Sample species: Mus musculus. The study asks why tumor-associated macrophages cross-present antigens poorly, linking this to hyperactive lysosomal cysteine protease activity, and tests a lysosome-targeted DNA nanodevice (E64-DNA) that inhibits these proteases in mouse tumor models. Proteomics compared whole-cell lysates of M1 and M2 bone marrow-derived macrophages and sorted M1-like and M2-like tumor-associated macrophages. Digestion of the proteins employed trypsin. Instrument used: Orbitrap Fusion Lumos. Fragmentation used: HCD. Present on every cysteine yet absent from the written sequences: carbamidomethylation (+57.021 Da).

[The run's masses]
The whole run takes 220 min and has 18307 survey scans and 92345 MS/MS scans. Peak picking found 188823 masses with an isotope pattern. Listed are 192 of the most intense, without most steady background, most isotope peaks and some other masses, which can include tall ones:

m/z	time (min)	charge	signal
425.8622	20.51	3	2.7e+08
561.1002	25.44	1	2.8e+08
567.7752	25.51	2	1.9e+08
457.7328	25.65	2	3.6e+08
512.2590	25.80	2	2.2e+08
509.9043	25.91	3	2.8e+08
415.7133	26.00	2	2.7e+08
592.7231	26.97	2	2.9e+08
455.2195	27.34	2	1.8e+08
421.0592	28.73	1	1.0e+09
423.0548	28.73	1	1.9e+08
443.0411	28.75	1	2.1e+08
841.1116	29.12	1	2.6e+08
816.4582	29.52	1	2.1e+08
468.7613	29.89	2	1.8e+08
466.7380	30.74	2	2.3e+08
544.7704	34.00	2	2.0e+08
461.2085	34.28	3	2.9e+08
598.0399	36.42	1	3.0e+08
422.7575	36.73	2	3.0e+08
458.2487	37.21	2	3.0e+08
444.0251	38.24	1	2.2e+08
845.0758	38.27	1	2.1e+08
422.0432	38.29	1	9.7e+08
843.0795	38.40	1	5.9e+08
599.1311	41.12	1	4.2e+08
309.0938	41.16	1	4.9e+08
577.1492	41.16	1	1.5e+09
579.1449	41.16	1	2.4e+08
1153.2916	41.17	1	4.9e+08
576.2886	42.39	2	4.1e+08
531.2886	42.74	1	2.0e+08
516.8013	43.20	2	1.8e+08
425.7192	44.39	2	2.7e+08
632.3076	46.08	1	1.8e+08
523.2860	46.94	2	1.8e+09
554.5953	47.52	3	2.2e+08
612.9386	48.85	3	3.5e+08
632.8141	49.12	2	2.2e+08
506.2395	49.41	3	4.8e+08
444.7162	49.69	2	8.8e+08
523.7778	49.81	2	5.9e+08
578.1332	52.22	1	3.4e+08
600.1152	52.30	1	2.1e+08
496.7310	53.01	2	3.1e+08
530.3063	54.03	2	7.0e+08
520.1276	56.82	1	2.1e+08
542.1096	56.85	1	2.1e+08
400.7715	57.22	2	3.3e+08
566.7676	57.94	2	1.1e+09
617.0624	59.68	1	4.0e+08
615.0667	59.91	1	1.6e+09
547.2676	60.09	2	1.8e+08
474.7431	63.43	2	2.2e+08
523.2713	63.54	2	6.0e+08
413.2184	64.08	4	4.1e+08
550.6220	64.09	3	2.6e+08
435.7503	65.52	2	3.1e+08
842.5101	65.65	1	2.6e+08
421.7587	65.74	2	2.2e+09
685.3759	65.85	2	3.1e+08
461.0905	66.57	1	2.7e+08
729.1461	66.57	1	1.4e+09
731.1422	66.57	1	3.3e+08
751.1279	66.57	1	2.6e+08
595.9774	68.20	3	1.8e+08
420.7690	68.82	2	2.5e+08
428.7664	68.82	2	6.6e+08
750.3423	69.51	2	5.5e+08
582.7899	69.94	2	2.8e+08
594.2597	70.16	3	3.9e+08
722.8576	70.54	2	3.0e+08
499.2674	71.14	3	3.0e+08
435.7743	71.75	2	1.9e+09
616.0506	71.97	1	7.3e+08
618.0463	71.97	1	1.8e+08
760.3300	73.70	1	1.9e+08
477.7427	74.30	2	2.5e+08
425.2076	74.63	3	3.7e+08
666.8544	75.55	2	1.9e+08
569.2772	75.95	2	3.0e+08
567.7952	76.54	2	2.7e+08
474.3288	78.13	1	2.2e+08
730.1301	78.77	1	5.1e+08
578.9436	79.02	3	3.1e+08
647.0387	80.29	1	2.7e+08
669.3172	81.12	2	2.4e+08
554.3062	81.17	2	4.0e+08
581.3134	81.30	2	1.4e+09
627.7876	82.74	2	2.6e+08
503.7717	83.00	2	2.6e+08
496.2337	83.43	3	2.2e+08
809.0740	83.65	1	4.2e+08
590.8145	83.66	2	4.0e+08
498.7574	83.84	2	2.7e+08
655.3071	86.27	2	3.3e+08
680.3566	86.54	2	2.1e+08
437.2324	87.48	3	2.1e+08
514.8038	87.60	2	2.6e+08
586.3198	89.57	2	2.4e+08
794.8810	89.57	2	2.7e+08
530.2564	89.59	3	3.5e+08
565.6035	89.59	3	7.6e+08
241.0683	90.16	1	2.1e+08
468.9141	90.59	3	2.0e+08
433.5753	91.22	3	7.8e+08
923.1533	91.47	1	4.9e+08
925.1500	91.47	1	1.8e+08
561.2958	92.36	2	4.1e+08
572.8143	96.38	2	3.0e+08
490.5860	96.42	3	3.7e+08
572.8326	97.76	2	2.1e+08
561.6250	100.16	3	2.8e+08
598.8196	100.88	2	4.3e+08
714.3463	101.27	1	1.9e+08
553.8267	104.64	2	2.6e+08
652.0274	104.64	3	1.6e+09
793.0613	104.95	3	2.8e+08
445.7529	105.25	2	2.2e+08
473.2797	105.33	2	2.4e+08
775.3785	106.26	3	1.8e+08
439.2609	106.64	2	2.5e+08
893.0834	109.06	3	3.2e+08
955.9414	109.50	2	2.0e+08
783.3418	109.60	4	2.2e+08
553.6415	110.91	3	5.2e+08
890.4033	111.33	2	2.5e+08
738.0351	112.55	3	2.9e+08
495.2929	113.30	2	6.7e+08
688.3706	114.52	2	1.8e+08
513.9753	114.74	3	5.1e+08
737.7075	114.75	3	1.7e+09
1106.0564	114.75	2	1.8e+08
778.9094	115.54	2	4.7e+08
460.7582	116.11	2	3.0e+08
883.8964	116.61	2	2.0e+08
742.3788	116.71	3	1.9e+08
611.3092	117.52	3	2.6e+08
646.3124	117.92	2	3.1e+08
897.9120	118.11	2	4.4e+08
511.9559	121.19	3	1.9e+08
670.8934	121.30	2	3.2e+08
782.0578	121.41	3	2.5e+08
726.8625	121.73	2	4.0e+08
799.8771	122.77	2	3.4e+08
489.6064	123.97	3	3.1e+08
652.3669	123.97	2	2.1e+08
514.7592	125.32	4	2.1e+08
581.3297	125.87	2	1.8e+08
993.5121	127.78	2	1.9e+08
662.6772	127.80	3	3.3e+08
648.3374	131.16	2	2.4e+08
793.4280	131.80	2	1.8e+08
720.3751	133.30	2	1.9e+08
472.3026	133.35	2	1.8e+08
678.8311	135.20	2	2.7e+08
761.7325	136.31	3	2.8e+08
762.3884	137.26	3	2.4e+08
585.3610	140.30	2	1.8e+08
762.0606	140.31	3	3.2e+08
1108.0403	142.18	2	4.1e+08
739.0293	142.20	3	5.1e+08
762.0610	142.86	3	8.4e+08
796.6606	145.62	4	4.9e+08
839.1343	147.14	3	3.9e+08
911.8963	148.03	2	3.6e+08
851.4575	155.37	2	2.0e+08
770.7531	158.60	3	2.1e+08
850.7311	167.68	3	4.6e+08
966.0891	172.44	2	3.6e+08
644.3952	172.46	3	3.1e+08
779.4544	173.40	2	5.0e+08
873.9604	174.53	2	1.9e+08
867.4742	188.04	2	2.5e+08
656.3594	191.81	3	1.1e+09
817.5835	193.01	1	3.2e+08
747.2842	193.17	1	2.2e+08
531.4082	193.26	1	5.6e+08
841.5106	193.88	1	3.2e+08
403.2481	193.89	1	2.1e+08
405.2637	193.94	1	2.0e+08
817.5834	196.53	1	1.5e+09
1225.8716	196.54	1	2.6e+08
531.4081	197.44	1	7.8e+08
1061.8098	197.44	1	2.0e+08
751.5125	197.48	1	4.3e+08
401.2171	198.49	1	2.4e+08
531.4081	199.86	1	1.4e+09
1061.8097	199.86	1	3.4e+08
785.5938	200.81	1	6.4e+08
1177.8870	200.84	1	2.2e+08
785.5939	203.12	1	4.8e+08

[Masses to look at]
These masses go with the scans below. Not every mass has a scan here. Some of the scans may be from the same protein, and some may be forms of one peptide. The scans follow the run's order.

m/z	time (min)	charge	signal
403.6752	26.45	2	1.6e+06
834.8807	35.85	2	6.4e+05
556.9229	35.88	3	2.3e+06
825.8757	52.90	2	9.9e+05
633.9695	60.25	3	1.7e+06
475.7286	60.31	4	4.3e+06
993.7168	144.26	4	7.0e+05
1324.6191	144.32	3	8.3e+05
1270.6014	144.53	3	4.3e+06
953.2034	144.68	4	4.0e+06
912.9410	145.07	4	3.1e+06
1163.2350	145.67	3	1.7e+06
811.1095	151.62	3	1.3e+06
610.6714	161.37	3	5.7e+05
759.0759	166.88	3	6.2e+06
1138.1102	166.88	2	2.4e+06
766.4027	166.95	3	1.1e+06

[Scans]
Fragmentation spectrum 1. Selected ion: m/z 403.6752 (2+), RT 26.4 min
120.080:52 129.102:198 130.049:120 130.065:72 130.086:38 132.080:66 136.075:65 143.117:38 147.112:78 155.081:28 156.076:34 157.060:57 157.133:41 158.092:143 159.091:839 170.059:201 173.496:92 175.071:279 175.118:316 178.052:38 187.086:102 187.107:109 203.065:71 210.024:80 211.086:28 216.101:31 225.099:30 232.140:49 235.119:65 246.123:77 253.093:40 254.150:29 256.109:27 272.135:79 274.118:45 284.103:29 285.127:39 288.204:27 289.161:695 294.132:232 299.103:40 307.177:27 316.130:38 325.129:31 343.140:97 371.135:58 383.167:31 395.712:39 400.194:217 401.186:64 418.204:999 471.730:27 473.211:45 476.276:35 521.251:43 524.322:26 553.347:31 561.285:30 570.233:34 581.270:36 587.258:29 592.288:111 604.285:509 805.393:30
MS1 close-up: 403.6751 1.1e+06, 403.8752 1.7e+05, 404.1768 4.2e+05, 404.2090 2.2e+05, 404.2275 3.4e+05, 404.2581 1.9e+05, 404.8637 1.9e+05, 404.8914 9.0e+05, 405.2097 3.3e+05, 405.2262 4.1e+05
Proposed peptide: DSWEGGR
Estimated confidence: 99%
Source protein: Transmembrane glycoprotein NMB (Gpnmb, Q99P91)
Ions assigned: 158.092 (y_1-NH3), 159.091 (immonium W), 175.071 (a_2), 175.118 (y_1), 203.065 (b_2), 232.140 (y_2), 246.123 (SW-CO internal), 256.109 (SW-H2O internal), 272.135 (y_3-NH3), 274.118 (SW internal), 289.161 (y_3), 294.132 (y_5-NH3²⁺), 316.130 (WE internal), 371.135 (b_3-H2O), 400.194 (y_4-H2O), 418.204 (y_4), 587.258 (y_5-NH3), 604.285 (y_5)

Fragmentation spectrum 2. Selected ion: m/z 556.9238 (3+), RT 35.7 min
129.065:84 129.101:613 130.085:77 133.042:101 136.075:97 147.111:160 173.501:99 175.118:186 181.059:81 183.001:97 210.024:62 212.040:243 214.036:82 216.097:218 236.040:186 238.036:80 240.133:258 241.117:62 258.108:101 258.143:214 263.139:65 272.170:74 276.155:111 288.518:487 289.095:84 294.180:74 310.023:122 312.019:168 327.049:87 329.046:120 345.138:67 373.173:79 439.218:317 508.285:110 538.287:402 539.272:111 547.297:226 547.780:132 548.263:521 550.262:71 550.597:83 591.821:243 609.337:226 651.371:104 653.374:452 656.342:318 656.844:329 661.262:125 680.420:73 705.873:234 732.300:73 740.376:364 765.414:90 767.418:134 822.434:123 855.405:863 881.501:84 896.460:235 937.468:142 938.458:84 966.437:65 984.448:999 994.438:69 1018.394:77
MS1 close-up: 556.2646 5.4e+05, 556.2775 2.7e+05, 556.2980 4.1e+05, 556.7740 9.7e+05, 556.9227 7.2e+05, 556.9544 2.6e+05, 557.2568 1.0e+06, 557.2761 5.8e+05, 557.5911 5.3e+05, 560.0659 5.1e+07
Proposed peptide: CQKEDAN(+0.98)GNIVYEK
Estimated confidence: 99%
Source protein: Transmembrane glycoprotein NMB (Gpnmb, Q99P91)
Ions assigned: 129.101 (y_1-H2O), 130.085 (y_1-NH3), 133.042 (a_1), 136.075 (immonium Y), 147.111 (y_1), 258.143 (y_2-H2O), 276.155 (y_2), 289.095 (b_2), 439.218 (y_3), 538.287 (y_4), 651.371 (y_5), 661.262 (b_5), 732.300 (b_6), 765.414 (y_6), 822.434 (y_7), 937.468 (y_8), 1018.394 (b_9)

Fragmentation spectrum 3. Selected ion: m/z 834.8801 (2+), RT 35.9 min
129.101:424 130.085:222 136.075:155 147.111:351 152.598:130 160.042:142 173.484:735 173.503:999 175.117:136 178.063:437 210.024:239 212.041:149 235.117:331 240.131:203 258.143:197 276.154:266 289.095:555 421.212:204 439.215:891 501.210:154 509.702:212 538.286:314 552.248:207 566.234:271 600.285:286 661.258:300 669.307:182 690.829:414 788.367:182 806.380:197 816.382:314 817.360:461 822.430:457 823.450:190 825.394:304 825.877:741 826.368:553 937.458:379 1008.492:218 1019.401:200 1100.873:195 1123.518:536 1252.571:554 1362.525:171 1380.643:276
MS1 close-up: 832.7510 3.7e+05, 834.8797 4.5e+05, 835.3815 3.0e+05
Same neutral mass as scan 2, in a different charge state and at about the same time. The peaks in common include that scan's b_2, b_5, y_1, y_2, y_3, y_4, y_7 and y_8.
Proposed peptide: CQKEDAN(+0.98)GNIVYEK
Estimated confidence: 99%
Source protein: Transmembrane glycoprotein NMB (Gpnmb, Q99P91)
Ions assigned: 129.101 (y_1-H2O), 130.085 (y_1-NH3), 136.075 (immonium Y), 147.111 (y_1), 258.143 (y_2-H2O), 276.154 (y_2), 289.095 (b_2), 421.212 (y_3-H2O), 439.215 (y_3), 509.702 (b_9²⁺), 538.286 (y_4), 566.234 (b_10²⁺), 661.258 (b_5), 690.829 (y_12²⁺), 822.430 (y_7), 825.877 (prec-H2O²⁺), 826.368 (prec-NH3²⁺), 937.458 (y_8), 1008.492 (y_9), 1123.518 (y_10), 1252.571 (y_11), 1380.643 (y_12)

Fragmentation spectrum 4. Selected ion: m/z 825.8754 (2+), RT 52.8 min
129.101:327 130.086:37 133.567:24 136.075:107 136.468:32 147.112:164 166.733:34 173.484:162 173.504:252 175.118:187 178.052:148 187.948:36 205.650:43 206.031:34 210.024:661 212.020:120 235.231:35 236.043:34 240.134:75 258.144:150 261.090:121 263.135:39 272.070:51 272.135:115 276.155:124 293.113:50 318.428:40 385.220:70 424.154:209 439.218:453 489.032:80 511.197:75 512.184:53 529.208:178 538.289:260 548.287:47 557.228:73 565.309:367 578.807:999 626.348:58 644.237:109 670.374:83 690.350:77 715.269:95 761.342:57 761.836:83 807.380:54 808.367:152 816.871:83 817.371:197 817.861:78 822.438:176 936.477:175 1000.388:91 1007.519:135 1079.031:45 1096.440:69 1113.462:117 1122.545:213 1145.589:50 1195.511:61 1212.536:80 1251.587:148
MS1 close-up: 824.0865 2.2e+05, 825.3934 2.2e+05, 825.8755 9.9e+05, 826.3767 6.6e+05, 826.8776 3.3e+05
Relative to scan 3, this peptide measures about 18.01 Da lighter. Shared peaks include that scan's y_1, y_2, y_3, y_4 and y_7. Moved by the same mass, divided by the ion's charge: that scan's b_10²⁺ to 557.228.
Proposed peptide: CQ(-17.03)KEDANGNIVYEK
Estimated confidence: 90%
Source protein: Transmembrane glycoprotein NMB (Gpnmb, Q99P91)
Ions assigned: 129.101 (y_1-H2O), 130.086 (y_1-NH3), 136.075 (immonium Y), 147.112 (y_1), 240.134 (Q(-17.03)K internal), 258.144 (y_2-H2O), 272.070 (b_2), 276.155 (y_2), 293.113 (YE internal), 439.218 (y_3), 511.197 (b_4-H2O), 512.184 (b_4-NH3), 529.208 (b_4), 538.289 (y_4), 557.228 (b_10²⁺), 644.237 (b_5), 690.350 (y_12²⁺), 715.269 (b_6), 816.871 (prec-H2O²⁺), 817.371 (prec-NH3²⁺), 822.438 (y_7), 936.477 (y_8), 1000.388 (b_9), 1007.519 (y_9), 1096.440 (b_10-NH3), 1113.462 (b_10), 1122.545 (y_10), 1195.511 (b_11-NH3), 1212.536 (b_11), 1251.587 (y_11)

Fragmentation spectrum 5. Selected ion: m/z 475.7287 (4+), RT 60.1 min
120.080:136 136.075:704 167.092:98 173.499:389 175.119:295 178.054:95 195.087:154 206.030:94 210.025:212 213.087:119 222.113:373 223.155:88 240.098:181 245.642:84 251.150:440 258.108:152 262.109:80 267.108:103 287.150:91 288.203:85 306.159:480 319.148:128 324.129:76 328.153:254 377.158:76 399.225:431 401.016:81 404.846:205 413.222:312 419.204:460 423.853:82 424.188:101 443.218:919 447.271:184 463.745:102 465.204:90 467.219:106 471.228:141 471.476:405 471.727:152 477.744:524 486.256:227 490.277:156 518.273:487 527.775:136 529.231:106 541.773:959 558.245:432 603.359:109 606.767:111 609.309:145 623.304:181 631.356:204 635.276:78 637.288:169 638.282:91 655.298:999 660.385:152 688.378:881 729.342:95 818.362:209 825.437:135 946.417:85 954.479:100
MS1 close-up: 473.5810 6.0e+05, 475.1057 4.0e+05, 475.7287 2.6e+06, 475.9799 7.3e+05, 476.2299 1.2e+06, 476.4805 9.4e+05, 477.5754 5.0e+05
Proposed peptide: FRDVLGHEQYPDHMR
Estimated confidence: 99%
Source protein: Transmembrane glycoprotein NMB (Gpnmb, Q99P91)
Ions assigned: 120.080 (immonium F), 136.075 (immonium Y), 167.092 (GH-CO internal), 175.119 (y_1), 195.087 (GH internal), 213.087 (PD internal), 222.113 (y_3²⁺), 240.098 (EQ-H2O internal), 258.108 (EQ internal), 267.108 (HE internal), 287.150 (b_2-NH3), 306.159 (y_2), 319.148 (y_5-H2O²⁺), 324.129 (GHE internal), 328.153 (y_5²⁺), 404.846 (y_9³⁺), 413.222 (b_7²⁺), 419.204 (b_3), 423.853 (y_10³⁺), 424.188 (y_10³⁺+i), 443.218 (y_3), 465.204 (y_7-NH3²⁺), 471.228 (prec-H2O⁴⁺), 471.476 (prec-NH3⁴⁺), 471.727 (prec-NH3⁴⁺+i), 477.744 (b_8²⁺), 490.277 (a_4), 518.273 (b_4), 529.231 (y_8-H2O²⁺), 541.773 (b_9²⁺), 558.245 (y_4), 603.359 (a_5), 606.767 (y_9²⁺), 623.304 (b_10²⁺), 631.356 (b_5), 635.276 (y_10²⁺), 637.288 (y_5-H2O), 655.298 (y_5), 660.385 (a_6), 688.378 (b_6), 729.342 (b_12²⁺), 818.362 (y_6), 825.437 (b_7), 946.417 (y_7), 954.479 (b_8)

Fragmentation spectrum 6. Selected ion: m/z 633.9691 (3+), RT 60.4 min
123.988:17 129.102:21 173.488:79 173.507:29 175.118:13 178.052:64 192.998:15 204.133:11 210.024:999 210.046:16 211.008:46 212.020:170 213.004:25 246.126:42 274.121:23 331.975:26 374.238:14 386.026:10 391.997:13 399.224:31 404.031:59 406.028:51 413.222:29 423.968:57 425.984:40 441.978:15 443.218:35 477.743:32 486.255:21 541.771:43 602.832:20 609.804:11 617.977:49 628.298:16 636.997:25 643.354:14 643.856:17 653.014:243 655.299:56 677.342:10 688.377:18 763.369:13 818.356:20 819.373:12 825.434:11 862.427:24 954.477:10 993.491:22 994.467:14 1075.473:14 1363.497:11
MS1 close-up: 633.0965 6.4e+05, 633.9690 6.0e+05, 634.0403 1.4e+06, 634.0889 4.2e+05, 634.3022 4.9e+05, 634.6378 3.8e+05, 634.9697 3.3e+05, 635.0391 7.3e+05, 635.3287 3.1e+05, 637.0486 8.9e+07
Same neutral mass as scan 5, at another charge and at about the same time. Recurring here: that scan's b_7²⁺, b_8, b_8²⁺, b_9²⁺, y_1, y_3, y_5 and y_6.
Proposed peptide: FRDVLGHEQYPDHMR
Estimated confidence: 90%
Source protein: Transmembrane glycoprotein NMB (Gpnmb, Q99P91)
Ions assigned: 175.118 (y_1), 413.222 (b_7²⁺), 443.218 (y_3), 477.743 (b_8²⁺), 541.771 (b_9²⁺), 628.298 (prec-NH3³⁺), 655.299 (y_5), 688.377 (b_6), 818.356 (y_6), 825.434 (b_7), 954.477 (b_8)

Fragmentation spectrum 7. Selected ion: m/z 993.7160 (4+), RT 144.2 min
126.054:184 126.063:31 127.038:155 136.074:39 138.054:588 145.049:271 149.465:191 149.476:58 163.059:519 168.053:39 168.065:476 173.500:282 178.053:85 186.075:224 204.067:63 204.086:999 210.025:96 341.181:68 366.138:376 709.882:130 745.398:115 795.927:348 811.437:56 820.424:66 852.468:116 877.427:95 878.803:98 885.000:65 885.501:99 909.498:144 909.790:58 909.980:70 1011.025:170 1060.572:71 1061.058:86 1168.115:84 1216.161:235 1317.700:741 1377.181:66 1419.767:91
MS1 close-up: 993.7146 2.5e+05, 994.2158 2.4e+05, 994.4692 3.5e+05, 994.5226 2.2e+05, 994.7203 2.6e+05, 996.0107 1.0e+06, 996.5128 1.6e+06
Proposed peptide: VSINTVN(+1540.53)LTAGPQVMEVTVFRR
Estimated confidence: 90%
Source protein: Transmembrane glycoprotein NMB (Gpnmb, Q99P91)
Ions assigned: 138.054 (oxonium HexNAc fragment), 168.065 (oxonium HexNAc-2H2O), 186.075 (oxonium HexNAc-H2O), 204.086 (oxonium HexNAc), 366.138 (oxonium HexHexNAc), 709.882 (y_12²⁺), 745.398 (y_13²⁺), 795.927 (y_14²⁺), 852.468 (y_15²⁺), 878.803 (Y1³⁺), 909.498 (y_16²⁺), 1216.161 (Y0²⁺), 1317.700 (Y1²⁺)

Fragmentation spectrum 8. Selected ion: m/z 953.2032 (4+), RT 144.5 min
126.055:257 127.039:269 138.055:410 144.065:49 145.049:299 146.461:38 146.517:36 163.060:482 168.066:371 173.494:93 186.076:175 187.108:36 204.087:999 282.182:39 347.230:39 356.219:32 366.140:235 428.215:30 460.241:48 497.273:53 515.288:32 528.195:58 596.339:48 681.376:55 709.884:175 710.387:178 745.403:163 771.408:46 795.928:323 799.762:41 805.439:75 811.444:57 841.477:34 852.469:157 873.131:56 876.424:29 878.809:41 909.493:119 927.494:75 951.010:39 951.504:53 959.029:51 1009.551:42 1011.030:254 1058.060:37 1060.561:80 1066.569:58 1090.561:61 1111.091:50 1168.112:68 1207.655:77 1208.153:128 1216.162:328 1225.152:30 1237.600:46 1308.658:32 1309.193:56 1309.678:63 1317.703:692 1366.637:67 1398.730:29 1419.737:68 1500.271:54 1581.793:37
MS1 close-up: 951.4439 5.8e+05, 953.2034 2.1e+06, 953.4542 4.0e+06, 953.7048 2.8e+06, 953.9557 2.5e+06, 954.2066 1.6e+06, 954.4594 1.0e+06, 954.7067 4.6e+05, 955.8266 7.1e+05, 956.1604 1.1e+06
Proposed peptide: VSINTVNLTAGPQVMEVTVFRR carrying about 1378 Da of N-glycan of unsettled composition
Estimated confidence: 90%
Source protein: Transmembrane glycoprotein NMB (Gpnmb, Q99P91)
Ions assigned: 138.055 (oxonium HexNAc fragment), 144.065 (oxonium HexNAc fragment), 168.066 (oxonium HexNAc-2H2O), 186.076 (oxonium HexNAc-H2O), 187.108 (b_2), 204.087 (oxonium HexNAc), 282.182 (b_3-H2O), 366.140 (oxonium HexHexNAc), 497.273 (y_13³⁺), 515.288 (b_5), 528.195 (oxonium Hex2HexNAc), 596.339 (b_6-H2O), 681.376 (y_11²⁺), 709.884 (y_12²⁺), 710.387 (b_7-H2O), 745.403 (y_13²⁺), 795.928 (y_14²⁺), 841.477 (b_8), 852.469 (y_15²⁺), 878.809 (Y1³⁺), 909.493 (y_16²⁺), 959.029 (y_17²⁺), 1009.551 (y_18²⁺), 1058.060 (y_19-NH3²⁺), 1066.569 (y_19²⁺), 1216.162 (Y0²⁺), 1317.703 (Y1²⁺), 1500.271 (Y3²⁺)

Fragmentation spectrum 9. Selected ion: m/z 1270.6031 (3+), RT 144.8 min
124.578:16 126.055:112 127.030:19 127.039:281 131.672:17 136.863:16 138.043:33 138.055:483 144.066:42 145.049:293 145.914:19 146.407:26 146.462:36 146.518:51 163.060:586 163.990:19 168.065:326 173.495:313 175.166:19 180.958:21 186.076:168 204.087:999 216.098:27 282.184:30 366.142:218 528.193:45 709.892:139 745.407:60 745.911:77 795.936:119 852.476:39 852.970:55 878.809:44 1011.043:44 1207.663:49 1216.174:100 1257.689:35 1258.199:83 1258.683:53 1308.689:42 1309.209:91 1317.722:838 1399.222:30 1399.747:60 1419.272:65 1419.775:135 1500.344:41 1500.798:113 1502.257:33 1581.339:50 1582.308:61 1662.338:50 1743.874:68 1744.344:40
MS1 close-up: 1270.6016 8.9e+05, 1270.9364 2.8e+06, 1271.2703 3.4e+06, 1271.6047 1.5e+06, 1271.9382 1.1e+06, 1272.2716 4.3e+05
Proposed peptide: not identified

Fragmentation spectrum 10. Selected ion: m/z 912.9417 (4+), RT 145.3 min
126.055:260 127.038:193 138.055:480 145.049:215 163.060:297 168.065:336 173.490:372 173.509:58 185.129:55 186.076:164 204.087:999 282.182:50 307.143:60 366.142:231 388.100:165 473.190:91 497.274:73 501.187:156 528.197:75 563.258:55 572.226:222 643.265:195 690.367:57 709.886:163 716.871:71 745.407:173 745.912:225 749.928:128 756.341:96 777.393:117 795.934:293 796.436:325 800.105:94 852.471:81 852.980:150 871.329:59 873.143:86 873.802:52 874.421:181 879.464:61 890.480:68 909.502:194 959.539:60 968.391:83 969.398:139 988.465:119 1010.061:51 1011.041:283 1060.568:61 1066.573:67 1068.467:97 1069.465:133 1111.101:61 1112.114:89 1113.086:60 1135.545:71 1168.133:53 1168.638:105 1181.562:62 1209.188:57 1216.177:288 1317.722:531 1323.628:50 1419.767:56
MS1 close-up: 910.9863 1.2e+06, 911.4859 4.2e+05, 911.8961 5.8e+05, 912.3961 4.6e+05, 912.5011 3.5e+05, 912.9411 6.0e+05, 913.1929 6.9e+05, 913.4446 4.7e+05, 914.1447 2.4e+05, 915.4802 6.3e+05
Proposed peptide: VSINTVN(+1216.42)LTAGPQVMEVTVFRR at M+1
Estimated confidence: 90%
Source protein: Transmembrane glycoprotein NMB (Gpnmb, Q99P91)
Ions assigned: 138.055 (oxonium HexNAc fragment), 168.065 (oxonium HexNAc-2H2O), 186.076 (oxonium HexNAc-H2O), 204.087 (oxonium HexNAc), 282.182 (b_3-H2O), 366.142 (oxonium HexHexNAc), 497.274 (y_13³⁺), 528.197 (oxonium Hex2HexNAc), 709.886 (y_12²⁺), 745.407 (y_13²⁺), 745.912 (y_13²⁺+i), 795.934 (y_14²⁺), 796.436 (y_14²⁺+i), 852.471 (y_15²⁺), 852.980 (y_15²⁺+i), 909.502 (y_16²⁺), 1066.573 (y_19²⁺), 1216.177 (Y0²⁺), 1317.722 (Y1²⁺)

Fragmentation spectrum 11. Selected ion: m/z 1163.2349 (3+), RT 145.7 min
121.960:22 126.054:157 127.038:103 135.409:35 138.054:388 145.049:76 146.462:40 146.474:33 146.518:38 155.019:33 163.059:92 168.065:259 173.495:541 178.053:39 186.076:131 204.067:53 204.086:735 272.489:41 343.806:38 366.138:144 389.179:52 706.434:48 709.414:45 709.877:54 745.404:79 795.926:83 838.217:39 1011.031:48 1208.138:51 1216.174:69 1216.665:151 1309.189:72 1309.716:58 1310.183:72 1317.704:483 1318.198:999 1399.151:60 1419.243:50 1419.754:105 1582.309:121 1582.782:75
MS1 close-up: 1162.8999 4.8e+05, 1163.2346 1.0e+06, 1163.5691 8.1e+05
Proposed peptide: unassigned

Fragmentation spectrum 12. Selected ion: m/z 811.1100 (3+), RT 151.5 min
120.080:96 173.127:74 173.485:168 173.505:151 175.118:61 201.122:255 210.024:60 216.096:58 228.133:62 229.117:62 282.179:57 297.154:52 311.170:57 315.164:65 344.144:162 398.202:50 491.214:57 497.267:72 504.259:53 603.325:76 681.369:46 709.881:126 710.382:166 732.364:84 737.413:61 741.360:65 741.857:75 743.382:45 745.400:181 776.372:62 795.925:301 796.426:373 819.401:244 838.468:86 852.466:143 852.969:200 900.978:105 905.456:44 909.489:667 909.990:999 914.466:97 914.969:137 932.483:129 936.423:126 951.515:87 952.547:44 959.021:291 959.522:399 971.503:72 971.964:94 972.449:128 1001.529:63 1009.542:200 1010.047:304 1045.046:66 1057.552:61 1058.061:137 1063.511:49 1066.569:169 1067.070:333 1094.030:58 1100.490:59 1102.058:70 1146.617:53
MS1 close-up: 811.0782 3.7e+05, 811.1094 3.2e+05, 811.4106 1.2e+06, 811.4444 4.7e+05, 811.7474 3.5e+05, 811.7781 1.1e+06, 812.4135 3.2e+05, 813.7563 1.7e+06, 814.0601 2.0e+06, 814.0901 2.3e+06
Proposed peptide: VSINTVNLTAGPQVMEVTVFRR
Estimated confidence: 90%
Source protein: Transmembrane glycoprotein NMB (Gpnmb, Q99P91)
Ions assigned: 120.080 (immonium F), 175.118 (y_1), 282.179 (b_3-H2O), 297.154 (SIN-H2O internal), 315.164 (SIN internal), 497.267 (b_5-H2O), 681.369 (y_11²⁺), 709.881 (y_12²⁺), 710.382 (b_7-H2O), 745.400 (y_13²⁺), 795.925 (y_14²⁺), 796.426 (y_14²⁺+i), 852.466 (y_15²⁺), 852.969 (y_15²⁺+i), 900.978 (y_16-NH3²⁺), 909.489 (y_16²⁺), 909.990 (y_16²⁺+i), 959.021 (y_17²⁺), 959.522 (y_17²⁺+i), 1009.542 (y_18²⁺), 1010.047 (y_18²⁺+i), 1057.552 (y_19-H2O²⁺), 1058.061 (y_19-NH3²⁺), 1066.569 (y_19²⁺), 1067.070 (y_19²⁺+i)

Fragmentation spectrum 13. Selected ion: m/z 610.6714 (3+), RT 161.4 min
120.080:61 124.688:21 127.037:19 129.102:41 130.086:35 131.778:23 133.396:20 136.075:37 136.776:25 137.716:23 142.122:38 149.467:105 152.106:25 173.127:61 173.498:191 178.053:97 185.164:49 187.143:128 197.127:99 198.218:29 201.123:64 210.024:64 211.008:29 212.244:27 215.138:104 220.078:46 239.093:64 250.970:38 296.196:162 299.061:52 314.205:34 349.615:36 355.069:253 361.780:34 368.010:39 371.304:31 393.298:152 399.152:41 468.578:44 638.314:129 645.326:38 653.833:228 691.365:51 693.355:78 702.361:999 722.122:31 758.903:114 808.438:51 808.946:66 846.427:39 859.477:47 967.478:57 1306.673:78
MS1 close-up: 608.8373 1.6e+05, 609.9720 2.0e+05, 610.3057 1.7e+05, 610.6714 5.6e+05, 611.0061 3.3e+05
Proposed peptide: LTVLPPELGNLDLTGQK + a sodium ion in place of a proton (+21.982 Da) (site open)
Estimated confidence: 40%
Source protein: Ras suppressor protein 1 (Rsu1, Q01730), if the peptide is right
Ions assigned: 129.102 (y_1-H2O), 130.086 (y_1-NH3), 173.127 (TV-CO internal), 187.143 (a_2), 197.127 (b_2-H2O), 201.123 (TV internal), 215.138 (b_2), 296.196 (b_3-H2O), 314.205 (b_3), 645.326 (y_12-NH3²⁺), 653.833 (y_12²⁺), 693.355 (y_13-H2O²⁺), 702.361 (y_13²⁺), 758.903 (y_14²⁺), 808.438 (y_15²⁺), 808.946 (y_15²⁺+i), 967.478 (y_9), 1306.673 (y_12)

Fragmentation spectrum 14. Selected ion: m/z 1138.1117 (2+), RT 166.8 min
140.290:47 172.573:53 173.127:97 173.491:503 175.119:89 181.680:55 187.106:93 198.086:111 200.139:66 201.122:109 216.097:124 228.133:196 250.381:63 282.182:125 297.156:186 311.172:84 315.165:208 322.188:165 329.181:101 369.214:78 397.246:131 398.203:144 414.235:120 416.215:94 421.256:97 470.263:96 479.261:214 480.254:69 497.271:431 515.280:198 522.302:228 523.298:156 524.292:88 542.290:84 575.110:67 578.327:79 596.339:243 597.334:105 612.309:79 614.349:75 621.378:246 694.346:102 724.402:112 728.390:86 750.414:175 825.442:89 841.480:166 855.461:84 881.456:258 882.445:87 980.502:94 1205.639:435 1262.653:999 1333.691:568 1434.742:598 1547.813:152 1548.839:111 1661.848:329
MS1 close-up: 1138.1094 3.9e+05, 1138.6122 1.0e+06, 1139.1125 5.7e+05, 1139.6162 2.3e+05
Proposed peptide: VSINTVNLTAGPQVMEVTVFR
Estimated confidence: 99%
Source protein: Transmembrane glycoprotein NMB (Gpnmb, Q99P91)
Ions assigned: 173.127 (SI-CO internal), 175.119 (y_1), 187.106 (b_2), 198.086 (NT-H2O internal), 200.139 (IN-CO internal), 201.122 (SI internal), 216.097 (NT internal), 228.133 (IN internal), 282.182 (b_3-H2O), 297.156 (SIN-H2O internal), 311.172 (INT-H2O internal), 315.165 (SIN internal), 322.188 (y_2), 329.181 (INT internal), 414.235 (b_4), 416.215 (SINT internal), 421.256 (y_3), 497.271 (b_5-H2O), 515.280 (b_5), 522.302 (y_4), 596.339 (b_6-H2O), 597.334 (b_6-NH3), 614.349 (b_6), 621.378 (y_5), 728.390 (b_7), 750.414 (y_6), 841.480 (b_8), 881.456 (y_7), 1205.639 (y_10), 1262.653 (y_11), 1333.691 (y_12), 1434.742 (y_13), 1547.813 (y_14), 1661.848 (y_15)

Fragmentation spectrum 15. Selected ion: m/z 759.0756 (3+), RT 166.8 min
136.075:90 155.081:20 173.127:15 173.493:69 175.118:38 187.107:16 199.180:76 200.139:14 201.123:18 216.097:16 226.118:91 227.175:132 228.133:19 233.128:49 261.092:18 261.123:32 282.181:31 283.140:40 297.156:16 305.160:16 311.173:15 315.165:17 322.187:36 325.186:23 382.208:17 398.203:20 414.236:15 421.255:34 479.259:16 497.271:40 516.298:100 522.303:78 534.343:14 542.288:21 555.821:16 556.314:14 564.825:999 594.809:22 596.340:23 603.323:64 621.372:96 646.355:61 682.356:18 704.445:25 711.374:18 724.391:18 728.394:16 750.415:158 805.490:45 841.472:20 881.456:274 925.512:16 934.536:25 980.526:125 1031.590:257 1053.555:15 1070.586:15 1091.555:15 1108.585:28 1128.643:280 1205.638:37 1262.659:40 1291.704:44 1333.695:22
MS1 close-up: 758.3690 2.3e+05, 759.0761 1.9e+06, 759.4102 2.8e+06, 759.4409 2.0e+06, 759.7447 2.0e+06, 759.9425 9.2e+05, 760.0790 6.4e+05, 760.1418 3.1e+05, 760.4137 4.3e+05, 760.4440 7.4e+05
Same neutral mass as scan 14, in a different charge state and at about the same time. Shared peaks include that scan's y_3, y_4, y_5, y_6, y_7, y_10, y_11 and y_12.
Proposed peptide: VSINTVNLTAGPQVMEVTVFR
Estimated confidence: 99%
Source protein: Transmembrane glycoprotein NMB (Gpnmb, Q99P91)
Ions assigned: 175.118 (y_1), 187.107 (b_2), 226.118 (AGP internal), 282.181 (b_3-H2O), 283.140 (GPQ internal), 297.156 (SIN-H2O internal), 305.160 (y_2-NH3), 315.165 (SIN internal), 322.187 (y_2), 325.186 (PQV internal), 382.208 (GPQV internal), 414.236 (b_4), 421.255 (y_3), 497.271 (b_5-H2O), 522.303 (y_4), 594.809 (y_10-NH3²⁺), 596.340 (b_6-H2O), 603.323 (y_10²⁺), 621.372 (y_5), 711.374 (b_7-NH3), 728.394 (b_7), 750.415 (y_6), 841.472 (b_8), 881.456 (y_7), 980.526 (y_8), 1053.555 (b_11-NH3), 1070.586 (b_11), 1091.555 (y_9-NH3), 1108.585 (y_9), 1205.638 (y_10), 1262.659 (y_11), 1333.695 (y_12)
Likely co-fragmented peptide: LLYPPETGLFLVR, charge 2, m/z 759.44; its peaks: 227.175 (b_2), 534.343 (y_4), 704.445 (y_6), 805.490 (y_7), 934.536 (y_8), 1031.590 (y_9), 1128.643 (y_10), 1291.704 (y_11)

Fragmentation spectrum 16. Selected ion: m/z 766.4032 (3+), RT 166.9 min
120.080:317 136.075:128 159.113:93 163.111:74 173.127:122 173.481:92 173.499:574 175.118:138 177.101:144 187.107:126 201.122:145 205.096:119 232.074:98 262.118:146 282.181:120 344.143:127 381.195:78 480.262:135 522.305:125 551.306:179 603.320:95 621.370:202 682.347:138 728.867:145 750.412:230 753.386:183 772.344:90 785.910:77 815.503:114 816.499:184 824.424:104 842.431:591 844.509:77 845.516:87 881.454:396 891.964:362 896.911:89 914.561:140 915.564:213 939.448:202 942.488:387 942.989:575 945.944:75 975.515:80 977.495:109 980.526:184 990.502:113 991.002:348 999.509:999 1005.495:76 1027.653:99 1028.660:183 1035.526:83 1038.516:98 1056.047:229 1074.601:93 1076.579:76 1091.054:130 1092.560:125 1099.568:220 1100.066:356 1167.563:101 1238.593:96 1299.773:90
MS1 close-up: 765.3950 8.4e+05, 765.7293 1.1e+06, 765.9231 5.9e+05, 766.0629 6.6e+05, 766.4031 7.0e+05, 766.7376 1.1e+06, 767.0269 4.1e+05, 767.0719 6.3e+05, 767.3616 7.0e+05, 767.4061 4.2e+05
Proposed peptide: not identified

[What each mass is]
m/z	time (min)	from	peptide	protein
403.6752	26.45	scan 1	DSWEGGR	Gpnmb
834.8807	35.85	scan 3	CQKEDAN(+0.98)GNIVYEK	Gpnmb
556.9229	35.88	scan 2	CQKEDAN(+0.98)GNIVYEK	Gpnmb
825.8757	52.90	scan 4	CQ(-17.03)KEDANGNIVYEK	Gpnmb
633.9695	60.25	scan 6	FRDVLGHEQYPDHMR	Gpnmb
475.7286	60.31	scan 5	FRDVLGHEQYPDHMR	Gpnmb
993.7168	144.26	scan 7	VSINTVN(+1540.53)LTAGPQVMEVTVFRR	Gpnmb
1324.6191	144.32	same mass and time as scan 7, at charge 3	VSINTVN(+1540.53)LTAGPQVMEVTVFRR	Gpnmb
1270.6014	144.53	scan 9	unknown	-
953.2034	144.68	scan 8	VSINTVNLTAGPQVMEVTVFRR with an N-glycan of about 1378 Da, composition not settled	Gpnmb
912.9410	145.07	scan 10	VSINTVN(+1216.42)LTAGPQVMEVTVFRR at M+1	Gpnmb
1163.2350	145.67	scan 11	unknown	-
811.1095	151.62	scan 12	VSINTVNLTAGPQVMEVTVFRR	Gpnmb
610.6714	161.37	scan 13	LTVLPPELGNLDLTGQK with a sodium ion in place of a proton (+21.982 Da) (unlocalised) (only a guess)	Rsu1, if the peptide is right
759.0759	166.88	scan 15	VSINTVNLTAGPQVMEVTVFR	Gpnmb
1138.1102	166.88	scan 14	VSINTVNLTAGPQVMEVTVFR	Gpnmb
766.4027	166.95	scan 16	unknown	-

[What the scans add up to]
- Scans 1, 2, 3, 4, 5, 6, 7, 8, 10, 12, 14 and 15: 5 peptides of Transmembrane glycoprotein NMB (Gpnmb, Q99P91). These scans cover residues 25-39, 71-77, 105-118 and 194-215 of its 574 residues.